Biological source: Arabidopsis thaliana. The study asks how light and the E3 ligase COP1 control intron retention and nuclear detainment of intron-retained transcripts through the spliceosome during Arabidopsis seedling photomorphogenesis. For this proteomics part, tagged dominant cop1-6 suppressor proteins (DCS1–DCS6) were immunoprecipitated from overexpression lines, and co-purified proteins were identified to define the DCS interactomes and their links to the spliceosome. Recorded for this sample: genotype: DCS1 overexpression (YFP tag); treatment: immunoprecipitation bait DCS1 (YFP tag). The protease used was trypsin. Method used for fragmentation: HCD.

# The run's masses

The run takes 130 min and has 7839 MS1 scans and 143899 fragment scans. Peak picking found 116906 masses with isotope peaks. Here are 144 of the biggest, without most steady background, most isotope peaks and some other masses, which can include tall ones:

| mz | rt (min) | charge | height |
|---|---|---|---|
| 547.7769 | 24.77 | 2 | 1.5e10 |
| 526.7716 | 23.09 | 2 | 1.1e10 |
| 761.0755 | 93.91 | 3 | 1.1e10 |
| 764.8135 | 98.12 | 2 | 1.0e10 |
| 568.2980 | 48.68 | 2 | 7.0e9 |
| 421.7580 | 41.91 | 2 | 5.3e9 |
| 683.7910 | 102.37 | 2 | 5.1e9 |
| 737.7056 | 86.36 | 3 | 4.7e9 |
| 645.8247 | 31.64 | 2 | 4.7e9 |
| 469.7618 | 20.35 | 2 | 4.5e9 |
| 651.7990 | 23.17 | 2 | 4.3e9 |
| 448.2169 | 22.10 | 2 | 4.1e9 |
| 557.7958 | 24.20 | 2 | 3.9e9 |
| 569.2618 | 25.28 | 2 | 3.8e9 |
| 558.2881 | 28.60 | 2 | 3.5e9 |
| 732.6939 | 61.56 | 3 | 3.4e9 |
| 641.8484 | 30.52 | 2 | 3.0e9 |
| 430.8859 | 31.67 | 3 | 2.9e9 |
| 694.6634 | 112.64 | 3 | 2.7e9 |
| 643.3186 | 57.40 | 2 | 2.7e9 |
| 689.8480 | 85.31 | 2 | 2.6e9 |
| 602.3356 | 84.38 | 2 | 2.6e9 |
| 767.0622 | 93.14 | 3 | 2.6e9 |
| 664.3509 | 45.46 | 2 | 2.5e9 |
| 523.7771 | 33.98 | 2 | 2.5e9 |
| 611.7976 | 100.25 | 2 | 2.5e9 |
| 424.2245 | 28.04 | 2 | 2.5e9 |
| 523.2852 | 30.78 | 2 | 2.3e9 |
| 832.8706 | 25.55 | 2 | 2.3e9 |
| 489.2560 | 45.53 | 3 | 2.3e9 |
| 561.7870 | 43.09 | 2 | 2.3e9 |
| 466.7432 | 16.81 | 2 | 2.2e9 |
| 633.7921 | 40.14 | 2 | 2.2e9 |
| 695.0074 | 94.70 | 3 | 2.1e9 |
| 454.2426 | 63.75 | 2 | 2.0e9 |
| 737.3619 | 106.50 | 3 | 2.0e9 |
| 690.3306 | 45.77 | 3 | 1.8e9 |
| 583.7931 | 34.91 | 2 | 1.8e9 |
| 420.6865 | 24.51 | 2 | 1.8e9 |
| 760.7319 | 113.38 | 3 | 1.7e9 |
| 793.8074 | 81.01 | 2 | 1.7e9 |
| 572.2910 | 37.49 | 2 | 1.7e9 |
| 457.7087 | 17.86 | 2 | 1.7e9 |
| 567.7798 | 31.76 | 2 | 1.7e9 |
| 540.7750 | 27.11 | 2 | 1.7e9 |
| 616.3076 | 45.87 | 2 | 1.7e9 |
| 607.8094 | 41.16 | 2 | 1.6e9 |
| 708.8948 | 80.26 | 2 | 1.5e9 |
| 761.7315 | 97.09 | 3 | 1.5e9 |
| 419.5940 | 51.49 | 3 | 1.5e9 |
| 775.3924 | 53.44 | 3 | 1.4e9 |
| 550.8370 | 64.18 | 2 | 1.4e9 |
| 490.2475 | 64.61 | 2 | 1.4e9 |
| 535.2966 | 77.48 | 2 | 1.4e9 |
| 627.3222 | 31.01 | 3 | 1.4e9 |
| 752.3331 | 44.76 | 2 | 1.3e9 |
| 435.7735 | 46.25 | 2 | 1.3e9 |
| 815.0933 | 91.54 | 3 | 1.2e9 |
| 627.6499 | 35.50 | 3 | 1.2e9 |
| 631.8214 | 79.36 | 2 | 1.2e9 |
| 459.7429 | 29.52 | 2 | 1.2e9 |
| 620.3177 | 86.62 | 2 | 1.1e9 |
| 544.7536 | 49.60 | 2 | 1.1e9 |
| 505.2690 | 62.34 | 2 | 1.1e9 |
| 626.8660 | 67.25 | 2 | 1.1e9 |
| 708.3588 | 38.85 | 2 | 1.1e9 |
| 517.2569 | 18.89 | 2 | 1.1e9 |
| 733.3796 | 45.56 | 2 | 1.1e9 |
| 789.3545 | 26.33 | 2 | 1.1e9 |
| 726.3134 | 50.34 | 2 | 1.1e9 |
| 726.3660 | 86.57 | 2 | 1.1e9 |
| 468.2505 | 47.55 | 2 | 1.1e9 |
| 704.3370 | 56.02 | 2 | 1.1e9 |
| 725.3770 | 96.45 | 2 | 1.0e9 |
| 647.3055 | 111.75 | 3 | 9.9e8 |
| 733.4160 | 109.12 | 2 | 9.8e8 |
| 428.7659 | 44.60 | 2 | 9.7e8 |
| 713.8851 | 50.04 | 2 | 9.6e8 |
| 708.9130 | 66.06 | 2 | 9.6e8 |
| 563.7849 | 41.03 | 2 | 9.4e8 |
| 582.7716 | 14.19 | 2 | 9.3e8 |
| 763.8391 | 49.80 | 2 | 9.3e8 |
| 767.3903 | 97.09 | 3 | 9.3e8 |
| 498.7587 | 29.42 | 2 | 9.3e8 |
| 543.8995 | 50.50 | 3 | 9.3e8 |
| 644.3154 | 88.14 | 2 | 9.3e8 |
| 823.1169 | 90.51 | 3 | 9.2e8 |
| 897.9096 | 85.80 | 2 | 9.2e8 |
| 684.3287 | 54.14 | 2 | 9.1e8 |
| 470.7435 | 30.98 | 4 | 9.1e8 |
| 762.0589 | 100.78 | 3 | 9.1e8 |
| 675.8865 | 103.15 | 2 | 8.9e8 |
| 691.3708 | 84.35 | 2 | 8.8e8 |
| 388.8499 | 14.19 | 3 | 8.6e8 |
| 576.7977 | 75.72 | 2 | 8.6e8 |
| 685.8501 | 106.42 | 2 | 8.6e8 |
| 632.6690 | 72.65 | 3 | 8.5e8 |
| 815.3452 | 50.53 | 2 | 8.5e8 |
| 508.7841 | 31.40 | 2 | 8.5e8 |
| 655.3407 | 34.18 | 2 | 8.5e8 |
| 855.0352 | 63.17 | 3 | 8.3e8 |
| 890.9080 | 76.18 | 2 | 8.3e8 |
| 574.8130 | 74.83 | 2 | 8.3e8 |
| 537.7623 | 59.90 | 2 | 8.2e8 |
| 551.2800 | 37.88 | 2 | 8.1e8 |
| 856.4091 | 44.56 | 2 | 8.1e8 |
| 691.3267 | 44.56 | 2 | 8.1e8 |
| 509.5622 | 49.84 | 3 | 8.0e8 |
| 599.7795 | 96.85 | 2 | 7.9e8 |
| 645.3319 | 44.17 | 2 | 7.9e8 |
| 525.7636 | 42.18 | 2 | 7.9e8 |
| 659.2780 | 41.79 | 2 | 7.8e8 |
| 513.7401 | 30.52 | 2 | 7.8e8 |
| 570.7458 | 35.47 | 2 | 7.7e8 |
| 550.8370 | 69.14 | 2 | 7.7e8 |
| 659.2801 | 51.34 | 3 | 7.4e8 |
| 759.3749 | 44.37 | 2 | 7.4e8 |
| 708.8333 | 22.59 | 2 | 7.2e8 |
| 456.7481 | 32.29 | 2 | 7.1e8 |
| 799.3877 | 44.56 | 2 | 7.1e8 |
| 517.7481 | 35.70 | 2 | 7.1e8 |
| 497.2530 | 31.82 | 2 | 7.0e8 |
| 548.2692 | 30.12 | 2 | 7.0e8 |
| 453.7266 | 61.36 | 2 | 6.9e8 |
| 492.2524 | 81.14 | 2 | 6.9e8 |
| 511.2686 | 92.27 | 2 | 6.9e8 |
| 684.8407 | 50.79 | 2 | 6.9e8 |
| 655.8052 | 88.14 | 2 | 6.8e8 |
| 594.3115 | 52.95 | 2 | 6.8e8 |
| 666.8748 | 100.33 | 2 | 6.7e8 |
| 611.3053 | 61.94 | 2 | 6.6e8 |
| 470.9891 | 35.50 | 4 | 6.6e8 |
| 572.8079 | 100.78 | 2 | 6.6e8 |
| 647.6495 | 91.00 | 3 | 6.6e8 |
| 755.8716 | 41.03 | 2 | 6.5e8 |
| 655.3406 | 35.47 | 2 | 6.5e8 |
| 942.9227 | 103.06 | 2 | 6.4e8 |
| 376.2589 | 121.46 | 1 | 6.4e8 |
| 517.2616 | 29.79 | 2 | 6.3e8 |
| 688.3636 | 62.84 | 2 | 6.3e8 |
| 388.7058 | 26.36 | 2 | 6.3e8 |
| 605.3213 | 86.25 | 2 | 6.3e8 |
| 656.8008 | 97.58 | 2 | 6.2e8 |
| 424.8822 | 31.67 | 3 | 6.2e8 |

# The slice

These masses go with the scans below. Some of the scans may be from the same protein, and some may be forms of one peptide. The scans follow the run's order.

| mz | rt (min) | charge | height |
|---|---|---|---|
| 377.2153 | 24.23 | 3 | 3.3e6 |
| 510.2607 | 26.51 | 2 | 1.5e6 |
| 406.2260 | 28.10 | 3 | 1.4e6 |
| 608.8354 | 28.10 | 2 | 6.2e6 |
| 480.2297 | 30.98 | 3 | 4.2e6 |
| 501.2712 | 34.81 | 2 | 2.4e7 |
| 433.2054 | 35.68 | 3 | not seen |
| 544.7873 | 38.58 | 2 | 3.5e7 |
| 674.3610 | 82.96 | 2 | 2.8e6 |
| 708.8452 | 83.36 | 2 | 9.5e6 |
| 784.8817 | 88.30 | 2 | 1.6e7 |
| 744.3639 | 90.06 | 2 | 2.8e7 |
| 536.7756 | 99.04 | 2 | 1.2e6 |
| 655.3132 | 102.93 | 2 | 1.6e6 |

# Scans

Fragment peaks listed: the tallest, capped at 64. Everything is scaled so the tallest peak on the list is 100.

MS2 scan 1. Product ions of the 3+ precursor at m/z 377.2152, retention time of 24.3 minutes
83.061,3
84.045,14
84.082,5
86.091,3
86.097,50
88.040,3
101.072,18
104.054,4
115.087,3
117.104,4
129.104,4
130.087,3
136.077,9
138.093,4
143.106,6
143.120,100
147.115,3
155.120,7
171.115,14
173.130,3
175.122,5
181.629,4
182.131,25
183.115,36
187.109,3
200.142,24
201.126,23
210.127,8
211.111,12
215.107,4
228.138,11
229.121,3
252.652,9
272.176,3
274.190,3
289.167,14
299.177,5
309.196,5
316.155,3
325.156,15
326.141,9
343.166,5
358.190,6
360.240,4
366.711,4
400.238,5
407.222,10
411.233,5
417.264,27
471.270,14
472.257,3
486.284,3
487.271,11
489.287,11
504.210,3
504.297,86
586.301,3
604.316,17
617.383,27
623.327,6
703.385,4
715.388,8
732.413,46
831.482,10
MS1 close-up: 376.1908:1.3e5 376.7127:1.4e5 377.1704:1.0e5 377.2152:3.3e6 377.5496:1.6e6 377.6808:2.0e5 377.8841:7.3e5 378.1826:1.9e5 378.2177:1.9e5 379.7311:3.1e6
Peptide candidates:
1. AVQVDISGGRK 99%
Annotated peaks: 84.045 -> immonium Q-NH3 | 84.082 -> immonium K-NH3 | 86.097 -> immonium L/I | 88.040 -> immonium D | 101.072 -> immonium Q | 129.104 -> y1-H2O | 130.087 -> y1-NH3 | 143.120 -> a2 | 147.115 -> y1 | 171.115 -> b2 | 173.130 -> internal-IS-CO | 183.115 -> internal-IS-H2O | 187.109 -> internal-VD-CO | 200.142 -> internal-VQ-CO | 201.126 -> internal-IS | 215.107 -> internal-VD | 228.138 -> internal-VQ | 229.121 -> internal-DI | 252.652 -> y5^2 | 299.177 -> b3 | 309.196 -> y6^2 | 316.155 -> internal-DIS | 343.166 -> internal-QVD | 358.190 -> internal-SGGR | 360.240 -> y3 | 366.711 -> y7^2 | 400.238 -> y4-NH3 | 417.264 -> y4 | 471.270 -> y9-H2O^2 | 486.284 -> y5-H2O | 487.271 -> y5-NH3 | 504.297 -> y5 | 617.383 -> y6 | 715.388 -> y7-NH3 | 732.413 -> y7 | 831.482 -> y8

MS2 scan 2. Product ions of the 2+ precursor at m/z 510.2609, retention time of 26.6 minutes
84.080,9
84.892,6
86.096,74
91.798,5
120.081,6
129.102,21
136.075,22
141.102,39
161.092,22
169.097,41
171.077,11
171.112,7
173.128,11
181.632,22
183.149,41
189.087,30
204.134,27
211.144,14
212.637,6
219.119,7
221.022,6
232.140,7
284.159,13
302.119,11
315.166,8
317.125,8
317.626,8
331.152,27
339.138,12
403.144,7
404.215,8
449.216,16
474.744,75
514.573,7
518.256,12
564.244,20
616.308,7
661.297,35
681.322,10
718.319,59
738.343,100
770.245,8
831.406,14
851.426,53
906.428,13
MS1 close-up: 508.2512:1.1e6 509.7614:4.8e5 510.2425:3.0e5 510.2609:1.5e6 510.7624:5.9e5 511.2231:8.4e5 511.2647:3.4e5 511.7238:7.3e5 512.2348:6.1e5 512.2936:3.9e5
Peptide candidates:
1. APLGYNAEGK 99%
Annotated peaks: 84.080 -> immonium K-NH3 | 86.096 -> immonium L/I | 129.102 -> y1-H2O | 136.075 -> immonium Y | 141.102 -> a2 | 169.097 -> b2 | 171.112 -> internal-LG | 183.149 -> internal-PL-CO | 204.134 -> y2 | 211.144 -> internal-PL | 315.166 -> y3-H2O | 404.215 -> y4 | 474.744 -> y9^2 | 518.256 -> y5 | 616.308 -> b6 | 681.322 -> y6 | 738.343 -> y7 | 851.426 -> y8

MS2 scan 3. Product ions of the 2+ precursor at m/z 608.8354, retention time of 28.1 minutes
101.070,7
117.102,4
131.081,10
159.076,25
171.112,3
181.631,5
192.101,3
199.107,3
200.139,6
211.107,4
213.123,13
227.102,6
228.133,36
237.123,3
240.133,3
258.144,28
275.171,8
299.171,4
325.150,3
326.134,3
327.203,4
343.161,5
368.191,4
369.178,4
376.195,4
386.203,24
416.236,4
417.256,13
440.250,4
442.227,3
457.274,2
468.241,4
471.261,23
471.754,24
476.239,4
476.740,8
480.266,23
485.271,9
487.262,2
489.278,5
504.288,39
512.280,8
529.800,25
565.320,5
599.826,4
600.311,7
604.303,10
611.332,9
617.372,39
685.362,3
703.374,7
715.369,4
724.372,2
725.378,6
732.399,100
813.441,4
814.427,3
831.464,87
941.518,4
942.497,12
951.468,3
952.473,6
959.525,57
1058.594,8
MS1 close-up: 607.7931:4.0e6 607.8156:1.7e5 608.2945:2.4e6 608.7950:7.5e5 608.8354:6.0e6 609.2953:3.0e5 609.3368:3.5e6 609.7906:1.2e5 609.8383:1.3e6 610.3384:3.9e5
Compared with scan 1, the neutral mass is about 87.03 Da heavier. Shared peaks include scan 1's y4, y5, y6, y7 and y8. Shifted by that mass: scan 1's b2 to 258.144 (b3 here), b3 to 386.203 (b4 here).
Peptide candidates:
1. SAVQVDISGGRK 99%
Annotated peaks: 101.070 -> immonium Q | 131.081 -> a2 | 159.076 -> b2 | 171.112 -> internal-AV | 200.139 -> internal-VQ-CO | 228.133 -> internal-VQ | 240.133 -> b3-H2O | 258.144 -> b3 | 299.171 -> internal-AVQ | 327.203 -> internal-VQV | 343.161 -> internal-QVD | 368.191 -> b4-H2O | 369.178 -> b4-NH3 | 386.203 -> b4 | 416.236 -> y8^2 | 417.256 -> y4 | 442.227 -> internal-VQVD | 457.274 -> a5 | 468.241 -> b5-NH3 | 471.261 -> y9-H2O^2 | 471.754 -> y9-NH3^2 | 480.266 -> y9^2 | 485.271 -> b5 | 487.262 -> y5-NH3 | 504.288 -> y5 | 529.800 -> y10^2 | 565.320 -> y11^2 | 599.826 -> precursor-H2O^2 | 617.372 -> y6 | 715.369 -> y7-NH3 | 732.399 -> y7 | 831.464 -> y8 | 941.518 -> y9-H2O | 942.497 -> y9-NH3 | 959.525 -> y9 | 1058.594 -> y10

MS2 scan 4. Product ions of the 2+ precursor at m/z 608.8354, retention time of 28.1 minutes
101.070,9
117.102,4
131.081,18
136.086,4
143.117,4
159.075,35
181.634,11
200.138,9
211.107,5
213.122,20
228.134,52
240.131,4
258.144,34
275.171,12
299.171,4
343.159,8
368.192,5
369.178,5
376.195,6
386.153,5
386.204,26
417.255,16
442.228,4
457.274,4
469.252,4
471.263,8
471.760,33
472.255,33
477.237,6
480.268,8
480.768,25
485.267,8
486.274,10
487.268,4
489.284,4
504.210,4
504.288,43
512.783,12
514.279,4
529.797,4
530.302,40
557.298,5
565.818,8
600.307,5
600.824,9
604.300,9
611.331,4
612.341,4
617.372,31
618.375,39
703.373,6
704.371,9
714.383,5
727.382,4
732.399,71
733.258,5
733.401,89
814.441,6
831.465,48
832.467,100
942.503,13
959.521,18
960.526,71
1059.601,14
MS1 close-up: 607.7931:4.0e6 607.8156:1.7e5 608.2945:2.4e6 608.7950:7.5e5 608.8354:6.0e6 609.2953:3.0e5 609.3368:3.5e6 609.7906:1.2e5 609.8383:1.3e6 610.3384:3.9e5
The same precursor as scan 3 and at about the same time. Recurring here: that scan's y4, y5, y6, y7, y8, y9, y9^2 and y10^2.
Peptide candidates:
1. SAVQVDISGGRK 99%
Annotated peaks: 101.070 -> immonium Q | 131.081 -> a2 | 159.075 -> b2 | 200.138 -> internal-VQ-CO | 228.134 -> internal-VQ | 240.131 -> b3-H2O | 258.144 -> b3 | 299.171 -> internal-AVQ | 343.159 -> internal-QVD | 368.192 -> b4-H2O | 369.178 -> b4-NH3 | 386.204 -> b4 | 417.255 -> y4 | 442.228 -> internal-VQVD | 457.274 -> a5 | 471.263 -> y9-H2O^2 | 471.760 -> y9-NH3^2 | 480.268 -> y9^2 | 485.267 -> b5 | 486.274 -> y5-H2O | 487.268 -> y5-NH3 | 504.288 -> y5 | 529.797 -> y10^2 | 600.307 -> b6 | 617.372 -> y6 | 714.383 -> y7-H2O | 732.399 -> y7 | 814.441 -> y8-NH3 | 831.465 -> y8 | 942.503 -> y9-NH3 | 959.521 -> y9

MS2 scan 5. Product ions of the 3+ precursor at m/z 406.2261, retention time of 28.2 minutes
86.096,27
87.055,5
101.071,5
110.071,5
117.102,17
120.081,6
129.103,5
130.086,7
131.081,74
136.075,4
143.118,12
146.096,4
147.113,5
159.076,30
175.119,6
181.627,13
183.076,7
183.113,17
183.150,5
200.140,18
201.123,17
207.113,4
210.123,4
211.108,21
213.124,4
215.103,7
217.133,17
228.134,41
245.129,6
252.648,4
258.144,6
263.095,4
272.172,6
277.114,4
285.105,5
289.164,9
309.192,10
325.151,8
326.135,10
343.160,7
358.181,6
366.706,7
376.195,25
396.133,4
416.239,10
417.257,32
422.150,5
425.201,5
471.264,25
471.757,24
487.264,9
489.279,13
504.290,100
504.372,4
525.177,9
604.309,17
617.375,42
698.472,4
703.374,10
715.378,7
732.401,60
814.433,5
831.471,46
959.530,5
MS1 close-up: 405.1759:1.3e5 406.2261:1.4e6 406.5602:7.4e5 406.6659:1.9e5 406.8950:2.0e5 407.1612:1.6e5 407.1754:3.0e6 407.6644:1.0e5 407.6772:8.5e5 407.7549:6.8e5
Same neutral mass as scan 3, in a different charge state and at about the same time. Recurring here: that scan's b3, y4, y5, y6, y7, y8, y8^2 and y9.
Peptide candidates:
1. SAVQVDISGGRK 99%
Annotated peaks: 86.096 -> immonium L/I | 101.071 -> immonium Q | 129.103 -> y1-H2O | 130.086 -> y1-NH3 | 131.081 -> a2 | 147.113 -> y1 | 159.076 -> b2 | 183.113 -> internal-IS-H2O | 200.140 -> internal-VQ-CO | 201.123 -> internal-IS | 215.103 -> internal-VD | 228.134 -> internal-VQ | 252.648 -> y5^2 | 258.144 -> b3 | 309.192 -> y6^2 | 343.160 -> internal-QVD | 358.181 -> internal-SGGR | 366.706 -> y7^2 | 416.239 -> y8^2 | 417.257 -> y4 | 471.264 -> y9-H2O^2 | 471.757 -> y9-NH3^2 | 487.264 -> y5-NH3 | 504.290 -> y5 | 617.375 -> y6 | 715.378 -> y7-NH3 | 732.401 -> y7 | 831.471 -> y8 | 959.530 -> y9

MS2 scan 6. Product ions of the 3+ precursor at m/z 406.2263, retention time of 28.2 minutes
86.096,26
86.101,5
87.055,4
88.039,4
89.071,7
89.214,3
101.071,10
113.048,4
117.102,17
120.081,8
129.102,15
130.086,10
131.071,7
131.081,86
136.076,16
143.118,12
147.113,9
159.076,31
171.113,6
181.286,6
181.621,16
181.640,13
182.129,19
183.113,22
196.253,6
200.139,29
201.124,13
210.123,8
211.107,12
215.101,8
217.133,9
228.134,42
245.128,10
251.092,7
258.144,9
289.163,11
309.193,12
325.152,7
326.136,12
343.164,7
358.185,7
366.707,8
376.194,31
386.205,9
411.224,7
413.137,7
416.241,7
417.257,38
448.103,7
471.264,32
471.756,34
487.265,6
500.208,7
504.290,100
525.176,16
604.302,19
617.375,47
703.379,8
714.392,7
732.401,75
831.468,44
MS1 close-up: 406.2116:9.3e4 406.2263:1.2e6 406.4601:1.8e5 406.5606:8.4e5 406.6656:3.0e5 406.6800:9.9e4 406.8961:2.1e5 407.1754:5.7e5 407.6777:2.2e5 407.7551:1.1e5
Same precursor as scan 5 and at about the same time. Recurring here: that scan's y4, y5, y6, y6^2, y7, y7^2, y8 and y8^2.
Peptide candidates:
1. SAVQVDISGGRK 99%
Annotated peaks: 86.096 -> immonium L/I | 88.039 -> immonium D | 101.071 -> immonium Q | 129.102 -> y1-H2O | 130.086 -> y1-NH3 | 131.081 -> a2 | 143.118 -> internal-AV-CO | 147.113 -> y1 | 159.076 -> b2 | 171.113 -> internal-AV | 183.113 -> internal-IS-H2O | 200.139 -> internal-VQ-CO | 201.124 -> internal-IS | 215.101 -> internal-VD | 228.134 -> internal-VQ | 258.144 -> b3 | 309.193 -> y6^2 | 343.164 -> internal-QVD | 358.185 -> y7-NH3^2 | 366.707 -> y7^2 | 386.205 -> b4 | 416.241 -> y8^2 | 417.257 -> y4 | 471.264 -> y9-H2O^2 | 471.756 -> y9-NH3^2 | 487.265 -> y5-NH3 | 504.290 -> y5 | 617.375 -> y6 | 714.392 -> y7-H2O | 732.401 -> y7 | 831.468 -> y8

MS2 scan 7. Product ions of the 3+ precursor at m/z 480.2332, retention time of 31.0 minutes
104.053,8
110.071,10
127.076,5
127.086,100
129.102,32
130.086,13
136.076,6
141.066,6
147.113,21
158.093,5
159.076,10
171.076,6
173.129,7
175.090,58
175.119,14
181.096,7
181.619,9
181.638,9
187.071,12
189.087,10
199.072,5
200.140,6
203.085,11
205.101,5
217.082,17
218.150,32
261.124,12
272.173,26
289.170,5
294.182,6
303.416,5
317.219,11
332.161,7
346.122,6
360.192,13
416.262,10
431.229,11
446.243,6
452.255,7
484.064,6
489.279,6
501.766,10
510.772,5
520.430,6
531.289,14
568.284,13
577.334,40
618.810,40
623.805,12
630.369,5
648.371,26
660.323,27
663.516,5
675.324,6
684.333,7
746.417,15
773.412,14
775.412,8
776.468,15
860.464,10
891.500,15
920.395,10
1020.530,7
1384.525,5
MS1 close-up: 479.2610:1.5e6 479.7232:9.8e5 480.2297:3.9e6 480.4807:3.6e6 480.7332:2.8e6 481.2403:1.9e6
Peptide candidates:
1. AMTDEDKAPYVAK 99%
Annotated peaks: 104.053 -> immonium M | 129.102 -> y1-H2O | 130.086 -> y1-NH3 | 136.076 -> immonium Y | 147.113 -> y1 | 175.090 -> a2 | 189.087 -> internal-TD-CO | 199.072 -> internal-TD-H2O | 200.140 -> y2-H2O | 203.085 -> b2 | 217.082 -> internal-TD | 218.150 -> y2 | 261.124 -> internal-PY | 289.170 -> y5^2 | 317.219 -> y3 | 332.161 -> internal-APY | 346.122 -> internal-TDE | 360.192 -> internal-PYV | 431.229 -> internal-APYV | 501.766 -> y9-H2O^2 | 510.772 -> y9^2 | 568.284 -> y10^2 | 577.334 -> y5 | 618.810 -> y11^2 | 648.371 -> y6 | 675.324 -> y12-H2O^2 | 684.333 -> y12^2 | 776.468 -> y7 | 891.500 -> y8 | 1020.530 -> y9

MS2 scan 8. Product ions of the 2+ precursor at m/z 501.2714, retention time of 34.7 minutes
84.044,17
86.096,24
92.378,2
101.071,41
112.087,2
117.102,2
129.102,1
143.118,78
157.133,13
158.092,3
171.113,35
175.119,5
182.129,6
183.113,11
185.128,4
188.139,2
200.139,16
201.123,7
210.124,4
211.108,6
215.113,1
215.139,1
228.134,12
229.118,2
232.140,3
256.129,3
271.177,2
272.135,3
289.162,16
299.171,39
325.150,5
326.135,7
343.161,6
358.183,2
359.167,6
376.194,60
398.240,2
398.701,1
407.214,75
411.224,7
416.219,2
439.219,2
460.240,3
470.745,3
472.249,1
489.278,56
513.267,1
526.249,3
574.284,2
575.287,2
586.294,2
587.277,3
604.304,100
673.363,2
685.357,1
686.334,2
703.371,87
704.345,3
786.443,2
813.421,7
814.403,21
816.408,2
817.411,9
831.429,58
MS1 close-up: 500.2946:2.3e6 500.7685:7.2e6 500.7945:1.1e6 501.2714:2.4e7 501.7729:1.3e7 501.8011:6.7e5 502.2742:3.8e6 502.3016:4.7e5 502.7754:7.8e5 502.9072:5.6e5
Against scan 1, the neutral mass is about 128.10 Da lighter. Shared peaks include that scan's b2 and b3. Moved by the same mass: scan 1's y3 to 232.140 (y2 here), y4 to 289.162 (y3 here), y5 to 376.194 (y4 here), y6 to 489.278 (y5 here), y7 to 604.304 (y6 here).
Peptide candidates:
1. AVQVDISGGR 99%
Annotated peaks: 84.044 -> immonium Q-NH3 | 86.096 -> immonium L/I | 101.071 -> immonium Q | 112.087 -> immonium R-NH3 | 143.118 -> a2 | 158.092 -> y1-NH3 | 171.113 -> b2 | 175.119 -> y1 | 183.113 -> internal-IS-H2O | 200.139 -> internal-VQ-CO | 201.123 -> internal-IS | 215.113 -> y2-NH3 | 228.134 -> internal-VQ | 229.118 -> internal-DI | 232.140 -> y2 | 271.177 -> a3 | 272.135 -> y3-NH3 | 289.162 -> y3 | 299.171 -> b3 | 343.161 -> internal-QVD | 358.183 -> y4-H2O | 359.167 -> y4-NH3 | 376.194 -> y4 | 398.240 -> b4 | 407.214 -> y8-H2O^2 | 416.219 -> y8^2 | 472.249 -> y5-NH3 | 489.278 -> y5 | 513.267 -> b5 | 586.294 -> y6-H2O | 587.277 -> y6-NH3 | 604.304 -> y6 | 685.357 -> y7-H2O | 703.371 -> y7 | 813.421 -> y8-H2O | 814.403 -> y8-NH3 | 831.429 -> y8

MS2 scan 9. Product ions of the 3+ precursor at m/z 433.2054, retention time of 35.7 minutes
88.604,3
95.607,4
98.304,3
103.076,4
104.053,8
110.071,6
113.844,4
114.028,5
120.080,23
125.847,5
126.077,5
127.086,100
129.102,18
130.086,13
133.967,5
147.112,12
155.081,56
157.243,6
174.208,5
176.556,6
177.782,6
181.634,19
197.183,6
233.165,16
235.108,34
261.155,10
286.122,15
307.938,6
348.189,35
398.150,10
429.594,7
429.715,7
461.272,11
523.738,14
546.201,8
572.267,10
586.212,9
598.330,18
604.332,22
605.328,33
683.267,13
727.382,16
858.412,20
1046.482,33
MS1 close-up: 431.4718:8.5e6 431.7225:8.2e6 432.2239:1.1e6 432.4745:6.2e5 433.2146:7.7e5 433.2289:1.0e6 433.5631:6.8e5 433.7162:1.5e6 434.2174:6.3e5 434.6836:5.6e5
Peptide candidates:
1. GPPGMMEHISGGK 99%
Annotated peaks: 104.053 -> immonium M | 110.071 -> immonium H | 127.086 -> a2 | 129.102 -> y1-H2O | 130.086 -> y1-NH3 | 147.112 -> y1 | 155.081 -> b2 | 261.155 -> y3 | 286.122 -> internal-PGM | 348.189 -> y4 | 398.150 -> internal-MEH | 461.272 -> y5 | 523.738 -> y10^2 | 546.201 -> internal-PGMME | 572.267 -> y11^2 | 598.330 -> y6 | 683.267 -> internal-PGMMEH | 858.412 -> y8 | 1046.482 -> y10

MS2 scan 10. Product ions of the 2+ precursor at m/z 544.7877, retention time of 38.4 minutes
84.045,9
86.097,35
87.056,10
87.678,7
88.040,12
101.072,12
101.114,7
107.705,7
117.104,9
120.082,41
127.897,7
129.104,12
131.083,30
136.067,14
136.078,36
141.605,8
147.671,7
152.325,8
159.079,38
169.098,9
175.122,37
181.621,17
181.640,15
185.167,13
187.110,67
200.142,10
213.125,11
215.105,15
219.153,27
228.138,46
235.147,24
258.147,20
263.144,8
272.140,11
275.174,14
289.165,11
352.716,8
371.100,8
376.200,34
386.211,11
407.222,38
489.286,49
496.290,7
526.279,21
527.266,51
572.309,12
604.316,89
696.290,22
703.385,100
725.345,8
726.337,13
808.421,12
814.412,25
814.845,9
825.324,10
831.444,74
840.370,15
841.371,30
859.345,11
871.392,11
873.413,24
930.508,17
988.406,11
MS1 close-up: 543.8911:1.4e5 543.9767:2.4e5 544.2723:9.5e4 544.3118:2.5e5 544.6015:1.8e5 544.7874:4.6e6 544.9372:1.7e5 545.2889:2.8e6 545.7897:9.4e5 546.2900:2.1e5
Compared with scan 8, this peptide measures about 87.03 Da heavier. Shared peaks include that scan's y1, y3, y4, y5, y6, y7 and y8. Moved by the same mass: scan 8's b2 to 258.147 (b3 here), b3 to 386.211 (b4 here).
Peptide candidates:
1. SAVQVDISGGR 99%
Annotated peaks: 84.045 -> immonium Q-NH3 | 86.097 -> immonium L/I | 88.040 -> immonium D | 101.072 -> immonium Q | 131.083 -> a2 | 159.079 -> b2 | 175.122 -> y1 | 187.110 -> internal-VD-CO | 200.142 -> internal-VQ-CO | 215.105 -> internal-VD | 228.138 -> internal-VQ | 258.147 -> b3 | 272.140 -> y3-NH3 | 289.165 -> y3 | 376.200 -> y4 | 386.211 -> b4 | 407.222 -> y8-H2O^2 | 489.286 -> y5 | 604.316 -> y6 | 703.385 -> y7 | 814.412 -> y8-NH3 | 831.444 -> y8 | 930.508 -> y9

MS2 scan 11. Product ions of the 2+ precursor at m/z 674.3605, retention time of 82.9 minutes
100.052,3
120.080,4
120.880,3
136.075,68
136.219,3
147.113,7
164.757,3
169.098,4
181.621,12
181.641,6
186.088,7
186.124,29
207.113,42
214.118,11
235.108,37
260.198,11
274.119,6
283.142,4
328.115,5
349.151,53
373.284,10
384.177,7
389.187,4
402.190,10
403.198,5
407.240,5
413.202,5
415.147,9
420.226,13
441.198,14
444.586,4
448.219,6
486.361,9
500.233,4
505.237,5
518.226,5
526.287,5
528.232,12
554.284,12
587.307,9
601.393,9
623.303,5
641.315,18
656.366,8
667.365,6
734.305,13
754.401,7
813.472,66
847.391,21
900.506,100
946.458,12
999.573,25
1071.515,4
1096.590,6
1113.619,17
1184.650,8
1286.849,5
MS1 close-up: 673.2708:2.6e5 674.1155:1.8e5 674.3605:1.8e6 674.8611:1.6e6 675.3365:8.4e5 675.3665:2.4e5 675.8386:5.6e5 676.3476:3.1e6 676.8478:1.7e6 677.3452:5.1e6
Peptide candidates:
1. YANVSPDDILLK 99%
Annotated peaks: 136.075 -> immonium Y | 147.113 -> y1 | 186.088 -> internal-AN | 186.124 -> internal-NV-CO | 207.113 -> a2 | 214.118 -> internal-NV | 235.108 -> b2 | 260.198 -> y2 | 328.115 -> internal-PDD | 349.151 -> b3 | 373.284 -> y3 | 407.240 -> y7^2 | 415.147 -> internal-SPDD | 420.226 -> a4 | 441.198 -> internal-PDDI | 448.219 -> b4 | 486.361 -> y4 | 518.226 -> b5-NH3 | 554.284 -> internal-PDDIL | 601.393 -> y5 | 667.365 -> internal-PDDILL | 813.472 -> y7 | 900.506 -> y8 | 999.573 -> y9 | 1096.590 -> y10-NH3 | 1113.619 -> y10 | 1184.650 -> y11

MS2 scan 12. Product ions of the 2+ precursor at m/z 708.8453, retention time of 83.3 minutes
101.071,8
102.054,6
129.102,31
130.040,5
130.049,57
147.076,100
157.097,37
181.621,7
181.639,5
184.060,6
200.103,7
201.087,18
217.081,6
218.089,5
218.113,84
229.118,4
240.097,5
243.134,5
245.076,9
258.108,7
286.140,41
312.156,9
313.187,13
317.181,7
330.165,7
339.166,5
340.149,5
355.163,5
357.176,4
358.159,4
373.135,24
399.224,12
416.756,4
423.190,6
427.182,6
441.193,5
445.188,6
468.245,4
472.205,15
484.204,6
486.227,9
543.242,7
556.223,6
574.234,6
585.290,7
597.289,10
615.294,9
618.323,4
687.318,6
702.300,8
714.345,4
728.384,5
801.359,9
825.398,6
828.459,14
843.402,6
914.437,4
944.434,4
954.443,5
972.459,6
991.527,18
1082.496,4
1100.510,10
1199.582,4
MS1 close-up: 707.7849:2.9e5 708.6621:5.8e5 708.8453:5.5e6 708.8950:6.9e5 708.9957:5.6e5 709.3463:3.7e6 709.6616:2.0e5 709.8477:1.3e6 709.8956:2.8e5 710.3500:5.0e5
Peptide candidates:
1. GVELSELDEQVAQ 99%
Annotated peaks: 101.071 -> immonium Q | 102.054 -> immonium E | 129.102 -> a2 | 130.049 -> y1-NH3 | 147.076 -> y1 | 157.097 -> b2 | 200.103 -> y2-H2O | 201.087 -> y2-NH3 | 217.081 -> internal-SE | 218.113 -> y2 | 229.118 -> internal-VE | 240.097 -> internal-EQ-H2O | 243.134 -> internal-EL | 245.076 -> internal-DE | 258.108 -> internal-EQ | 286.140 -> b3 | 312.156 -> internal-ELS-H2O | 317.181 -> y3 | 330.165 -> internal-ELS | 339.166 -> internal-EQV-H2O | 340.149 -> internal-ELD-H2O | 357.176 -> internal-EQV | 358.159 -> internal-ELD | 373.135 -> internal-DEQ | 399.224 -> b4 | 468.245 -> b5-H2O | 472.205 -> internal-DEQV | 597.289 -> b6-H2O | 615.294 -> b6 | 728.384 -> b7 | 825.398 -> b8-H2O | 843.402 -> b8 | 954.443 -> b9-H2O | 972.459 -> b9 | 1082.496 -> b10-H2O | 1100.510 -> b10 | 1199.582 -> b11

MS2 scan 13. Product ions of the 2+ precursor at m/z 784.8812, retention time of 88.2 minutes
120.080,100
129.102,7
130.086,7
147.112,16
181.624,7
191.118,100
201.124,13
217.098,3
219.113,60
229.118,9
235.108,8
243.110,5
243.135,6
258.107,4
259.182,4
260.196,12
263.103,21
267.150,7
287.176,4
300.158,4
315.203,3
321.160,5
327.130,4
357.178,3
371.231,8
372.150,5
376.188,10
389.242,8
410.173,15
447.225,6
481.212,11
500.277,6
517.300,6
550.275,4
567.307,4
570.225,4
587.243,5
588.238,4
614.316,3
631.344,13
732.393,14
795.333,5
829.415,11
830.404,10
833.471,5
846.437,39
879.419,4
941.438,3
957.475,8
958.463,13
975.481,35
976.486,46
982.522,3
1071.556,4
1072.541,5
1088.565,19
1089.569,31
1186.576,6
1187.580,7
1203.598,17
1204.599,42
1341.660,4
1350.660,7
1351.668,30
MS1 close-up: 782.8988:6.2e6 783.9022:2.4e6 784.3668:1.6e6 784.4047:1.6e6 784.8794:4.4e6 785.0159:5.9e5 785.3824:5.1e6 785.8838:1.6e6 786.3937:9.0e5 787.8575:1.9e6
Peptide candidates:
1. AFFDLENTNQELK 99%
Annotated peaks: 120.080 -> immonium F | 129.102 -> y1-H2O | 130.086 -> y1-NH3 | 147.112 -> y1 | 191.118 -> a2 | 201.124 -> internal-DL-CO | 219.113 -> b2 | 229.118 -> internal-DL | 235.108 -> internal-FD-CO | 243.110 -> internal-NQ | 243.135 -> internal-LE | 260.196 -> y2 | 263.103 -> internal-FD | 357.178 -> internal-LEN | 371.231 -> y3-H2O | 372.150 -> internal-NQE | 376.188 -> internal-FDL | 389.242 -> y3 | 410.173 -> internal-FFD | 481.212 -> b4 | 500.277 -> y4-NH3 | 517.300 -> y4 | 614.316 -> y5-NH3 | 631.344 -> y5 | 732.393 -> y6 | 829.415 -> y7-NH3 | 846.437 -> y7 | 957.475 -> y8-H2O | 975.481 -> y8 | 1088.565 -> y9 | 1186.576 -> y10-NH3 | 1187.580 -> y10-NH3 iso1 | 1203.598 -> y10 | 1350.660 -> y11

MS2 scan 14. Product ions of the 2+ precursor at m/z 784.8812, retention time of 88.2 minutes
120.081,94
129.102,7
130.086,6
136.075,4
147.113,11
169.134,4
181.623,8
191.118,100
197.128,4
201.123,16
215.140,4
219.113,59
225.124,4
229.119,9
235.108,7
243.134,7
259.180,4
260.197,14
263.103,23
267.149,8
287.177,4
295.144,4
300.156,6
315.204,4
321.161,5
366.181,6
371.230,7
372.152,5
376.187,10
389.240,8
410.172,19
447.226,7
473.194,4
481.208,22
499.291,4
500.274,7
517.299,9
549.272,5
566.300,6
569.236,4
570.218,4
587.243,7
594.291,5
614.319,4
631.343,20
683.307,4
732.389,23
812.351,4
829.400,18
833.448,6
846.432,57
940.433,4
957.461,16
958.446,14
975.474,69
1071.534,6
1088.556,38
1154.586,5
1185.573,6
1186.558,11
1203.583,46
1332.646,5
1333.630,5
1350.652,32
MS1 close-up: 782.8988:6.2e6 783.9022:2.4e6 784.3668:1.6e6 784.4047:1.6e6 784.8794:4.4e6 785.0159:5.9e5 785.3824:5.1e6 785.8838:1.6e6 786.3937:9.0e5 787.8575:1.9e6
Same precursor as scan 13 and at about the same time. Recurring here: that scan's y4, y5, y6, y7, y8, y9, y10 and y11.
Peptide candidates:
1. AFFDLENTNQELK 99%
Annotated peaks: 120.081 -> immonium F | 129.102 -> y1-H2O | 130.086 -> y1-NH3 | 147.113 -> y1 | 191.118 -> a2 | 201.123 -> internal-DL-CO | 215.140 -> internal-LE-CO | 219.113 -> b2 | 225.124 -> internal-LE-H2O | 229.119 -> internal-DL | 235.108 -> internal-FD-CO | 243.134 -> internal-LE | 260.197 -> y2 | 263.103 -> internal-FD | 267.149 -> internal-FF-CO | 295.144 -> internal-FF | 366.181 -> b3 | 371.230 -> y3-H2O | 372.152 -> internal-NQE | 376.187 -> internal-FDL | 389.240 -> y3 | 410.172 -> internal-FFD | 481.208 -> b4 | 499.291 -> y4-H2O | 500.274 -> y4-NH3 | 517.299 -> y4 | 566.300 -> a5 | 594.291 -> b5 | 614.319 -> y5-NH3 | 631.343 -> y5 | 732.389 -> y6 | 829.400 -> y7-NH3 | 846.432 -> y7 | 957.461 -> y8-H2O | 958.446 -> y8-NH3 | 975.474 -> y8 | 1071.534 -> y9-NH3 | 1088.556 -> y9 | 1185.573 -> y10-H2O | 1186.558 -> y10-NH3 | 1203.583 -> y10 | 1332.646 -> y11-H2O | 1333.630 -> y11-NH3 | 1350.652 -> y11

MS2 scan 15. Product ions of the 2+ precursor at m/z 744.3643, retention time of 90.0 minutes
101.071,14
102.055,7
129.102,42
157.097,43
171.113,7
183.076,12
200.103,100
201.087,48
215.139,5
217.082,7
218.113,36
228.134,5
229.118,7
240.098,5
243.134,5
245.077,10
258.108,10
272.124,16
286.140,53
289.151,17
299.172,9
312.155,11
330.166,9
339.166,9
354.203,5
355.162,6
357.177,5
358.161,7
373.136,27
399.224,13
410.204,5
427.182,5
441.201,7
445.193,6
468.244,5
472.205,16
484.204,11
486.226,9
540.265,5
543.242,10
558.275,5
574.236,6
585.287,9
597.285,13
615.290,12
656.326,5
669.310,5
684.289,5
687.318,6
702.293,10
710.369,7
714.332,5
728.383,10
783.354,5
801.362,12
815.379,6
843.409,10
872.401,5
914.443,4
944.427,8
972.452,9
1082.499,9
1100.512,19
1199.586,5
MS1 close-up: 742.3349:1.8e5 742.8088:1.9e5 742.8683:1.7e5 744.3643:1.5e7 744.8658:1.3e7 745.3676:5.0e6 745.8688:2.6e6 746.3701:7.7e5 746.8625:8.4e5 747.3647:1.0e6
Compared with scan 12, the neutral mass is about 71.04 Da heavier. Recurring here: that scan's b2, b3, b4, b7, b8, b9, b10 and b11. Shifted by that mass: scan 12's y1 to 218.113 (y2 here), y2 to 289.151 (y3 here).
Peptide candidates:
1. GVELSELDEQVAQA 99%
Annotated peaks: 101.071 -> immonium Q | 102.055 -> immonium E | 129.102 -> a2 | 157.097 -> b2 | 171.113 -> internal-VA | 200.103 -> y2-H2O | 201.087 -> y2-NH3 | 215.139 -> internal-EL-CO | 217.082 -> internal-SE | 218.113 -> y2 | 228.134 -> internal-QV | 229.118 -> internal-VE | 240.098 -> internal-EQ-H2O | 243.134 -> internal-EL | 245.077 -> internal-DE | 258.108 -> internal-EQ | 272.124 -> y3-NH3 | 286.140 -> b3 | 289.151 -> y3 | 299.172 -> internal-QVA | 312.155 -> internal-ELS-H2O | 330.166 -> internal-ELS | 339.166 -> internal-EQV-H2O | 357.177 -> internal-EQV | 358.161 -> internal-ELD | 373.136 -> internal-DEQ | 399.224 -> b4 | 445.193 -> internal-SELD | 468.244 -> b5-H2O | 472.205 -> internal-DEQV | 597.285 -> b6-H2O | 710.369 -> b7-H2O | 728.383 -> b7 | 843.409 -> b8 | 972.452 -> b9 | 1082.499 -> b10-H2O | 1100.512 -> b10 | 1199.586 -> b11

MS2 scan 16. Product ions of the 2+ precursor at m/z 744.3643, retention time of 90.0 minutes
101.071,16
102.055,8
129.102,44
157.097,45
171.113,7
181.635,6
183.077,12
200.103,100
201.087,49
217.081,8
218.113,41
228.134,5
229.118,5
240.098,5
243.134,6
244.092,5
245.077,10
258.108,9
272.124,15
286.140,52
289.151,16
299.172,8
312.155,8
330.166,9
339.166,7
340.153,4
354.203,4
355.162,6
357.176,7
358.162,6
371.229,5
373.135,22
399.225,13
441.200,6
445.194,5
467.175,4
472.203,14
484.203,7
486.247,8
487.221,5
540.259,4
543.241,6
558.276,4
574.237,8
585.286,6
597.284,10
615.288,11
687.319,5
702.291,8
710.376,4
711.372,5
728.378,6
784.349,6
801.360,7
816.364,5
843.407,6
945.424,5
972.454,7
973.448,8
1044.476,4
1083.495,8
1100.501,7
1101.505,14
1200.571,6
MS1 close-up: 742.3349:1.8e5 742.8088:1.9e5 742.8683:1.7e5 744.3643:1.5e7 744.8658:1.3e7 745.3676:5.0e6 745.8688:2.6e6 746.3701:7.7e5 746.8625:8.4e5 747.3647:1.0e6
The same precursor as scan 15 and at about the same time. Recurring here: scan 15's b3, b4, b7, b8, b9, b10, y2 and y3.
Peptide candidates:
1. GVELSELDEQVAQA 99%
Annotated peaks: 101.071 -> immonium Q | 102.055 -> immonium E | 129.102 -> a2 | 157.097 -> b2 | 171.113 -> internal-VA | 200.103 -> y2-H2O | 201.087 -> y2-NH3 | 217.081 -> internal-SE | 218.113 -> y2 | 228.134 -> internal-QV | 229.118 -> internal-VE | 240.098 -> internal-EQ-H2O | 243.134 -> internal-EL | 245.077 -> internal-DE | 258.108 -> internal-EQ | 272.124 -> y3-NH3 | 286.140 -> b3 | 289.151 -> y3 | 299.172 -> internal-QVA | 312.155 -> internal-ELS-H2O | 330.166 -> internal-ELS | 339.166 -> internal-EQV-H2O | 357.176 -> internal-EQV | 358.162 -> internal-ELD | 371.229 -> a4 | 373.135 -> internal-DEQ | 399.225 -> b4 | 445.194 -> internal-SELD | 472.203 -> internal-DEQV | 486.247 -> b5 | 597.284 -> b6-H2O | 615.288 -> b6 | 710.376 -> b7-H2O | 728.378 -> b7 | 843.407 -> b8 | 972.454 -> b9 | 1083.495 -> b10-NH3 | 1100.501 -> b10

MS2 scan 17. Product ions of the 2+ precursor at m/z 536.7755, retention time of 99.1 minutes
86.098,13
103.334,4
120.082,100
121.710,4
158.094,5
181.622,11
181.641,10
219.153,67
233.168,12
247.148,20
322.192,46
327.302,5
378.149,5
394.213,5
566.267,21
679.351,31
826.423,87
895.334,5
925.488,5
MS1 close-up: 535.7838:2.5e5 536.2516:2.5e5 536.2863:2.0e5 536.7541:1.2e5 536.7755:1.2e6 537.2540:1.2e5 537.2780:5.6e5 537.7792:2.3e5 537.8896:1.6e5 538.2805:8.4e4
Peptide candidates:
1. FVFLEDFR 99%
Annotated peaks: 86.098 -> immonium L/I | 120.082 -> immonium F | 158.094 -> y1-NH3 | 219.153 -> a2 | 247.148 -> b2 | 322.192 -> y2 | 566.267 -> y4 | 679.351 -> y5 | 826.423 -> y6 | 925.488 -> y7

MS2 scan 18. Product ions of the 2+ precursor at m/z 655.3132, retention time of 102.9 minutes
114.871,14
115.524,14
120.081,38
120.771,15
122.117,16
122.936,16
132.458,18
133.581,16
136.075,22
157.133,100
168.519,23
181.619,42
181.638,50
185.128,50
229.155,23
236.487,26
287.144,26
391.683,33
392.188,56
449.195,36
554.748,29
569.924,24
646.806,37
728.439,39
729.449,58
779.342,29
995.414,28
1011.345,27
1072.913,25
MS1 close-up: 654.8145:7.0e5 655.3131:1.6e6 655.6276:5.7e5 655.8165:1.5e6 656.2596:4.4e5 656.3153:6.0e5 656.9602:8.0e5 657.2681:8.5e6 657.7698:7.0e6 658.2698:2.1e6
Peptide candidates: not identified

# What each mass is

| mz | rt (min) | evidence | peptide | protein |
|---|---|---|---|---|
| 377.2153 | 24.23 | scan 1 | AVQVDISGGRK | RPS7A |
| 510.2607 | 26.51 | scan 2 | APLGYNAEGK | CBR2 |
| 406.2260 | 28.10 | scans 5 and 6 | SAVQVDISGGRK | RPS7A |
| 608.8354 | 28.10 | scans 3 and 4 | SAVQVDISGGRK | RPS7A |
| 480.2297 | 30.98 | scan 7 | AMTDEDKAPYVAK | HMGB4 |
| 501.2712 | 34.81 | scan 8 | AVQVDISGGR | RPS7A |
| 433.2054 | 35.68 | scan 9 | GPPGMMEHISGGK | CBR2 |
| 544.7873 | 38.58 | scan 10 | SAVQVDISGGR | RPS7A |
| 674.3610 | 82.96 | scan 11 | YANVSPDDILLK | CBR2 |
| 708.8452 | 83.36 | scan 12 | GVELSELDEQVAQ | RPS7A |
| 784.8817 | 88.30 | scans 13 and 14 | AFFDLENTNQELK | RPS7A |
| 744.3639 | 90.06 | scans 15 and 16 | GVELSELDEQVAQA | RPS7A |
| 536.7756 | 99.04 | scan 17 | FVFLEDFR | HMGB4 (or a close relative) |
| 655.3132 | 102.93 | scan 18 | no label | - |

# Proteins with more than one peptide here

- Scans 1, 3, 4, 5, 6, 8, 10, 12, 13, 14, 15 and 16: 7 peptides of Small ribosomal subunit protein eS7z (RPS7A, Q9C514). These scans cover residues 13-38 and 48-59 of its 191 residues.
- Scans 2, 9 and 11: 3 peptides of NADH-cytochrome b5 reductase-like protein (CBR2, P83291). These scans cover residues 118-127, 224-235 and 290-302 of its 328 residues.
- Scans 7 and 17: 2 peptides of High mobility group B protein 4 (HMGB4, Q42344). These scans cover residues 43-50 and 76-88 of its 138 residues. 1 of the peptides could also come from a close relative.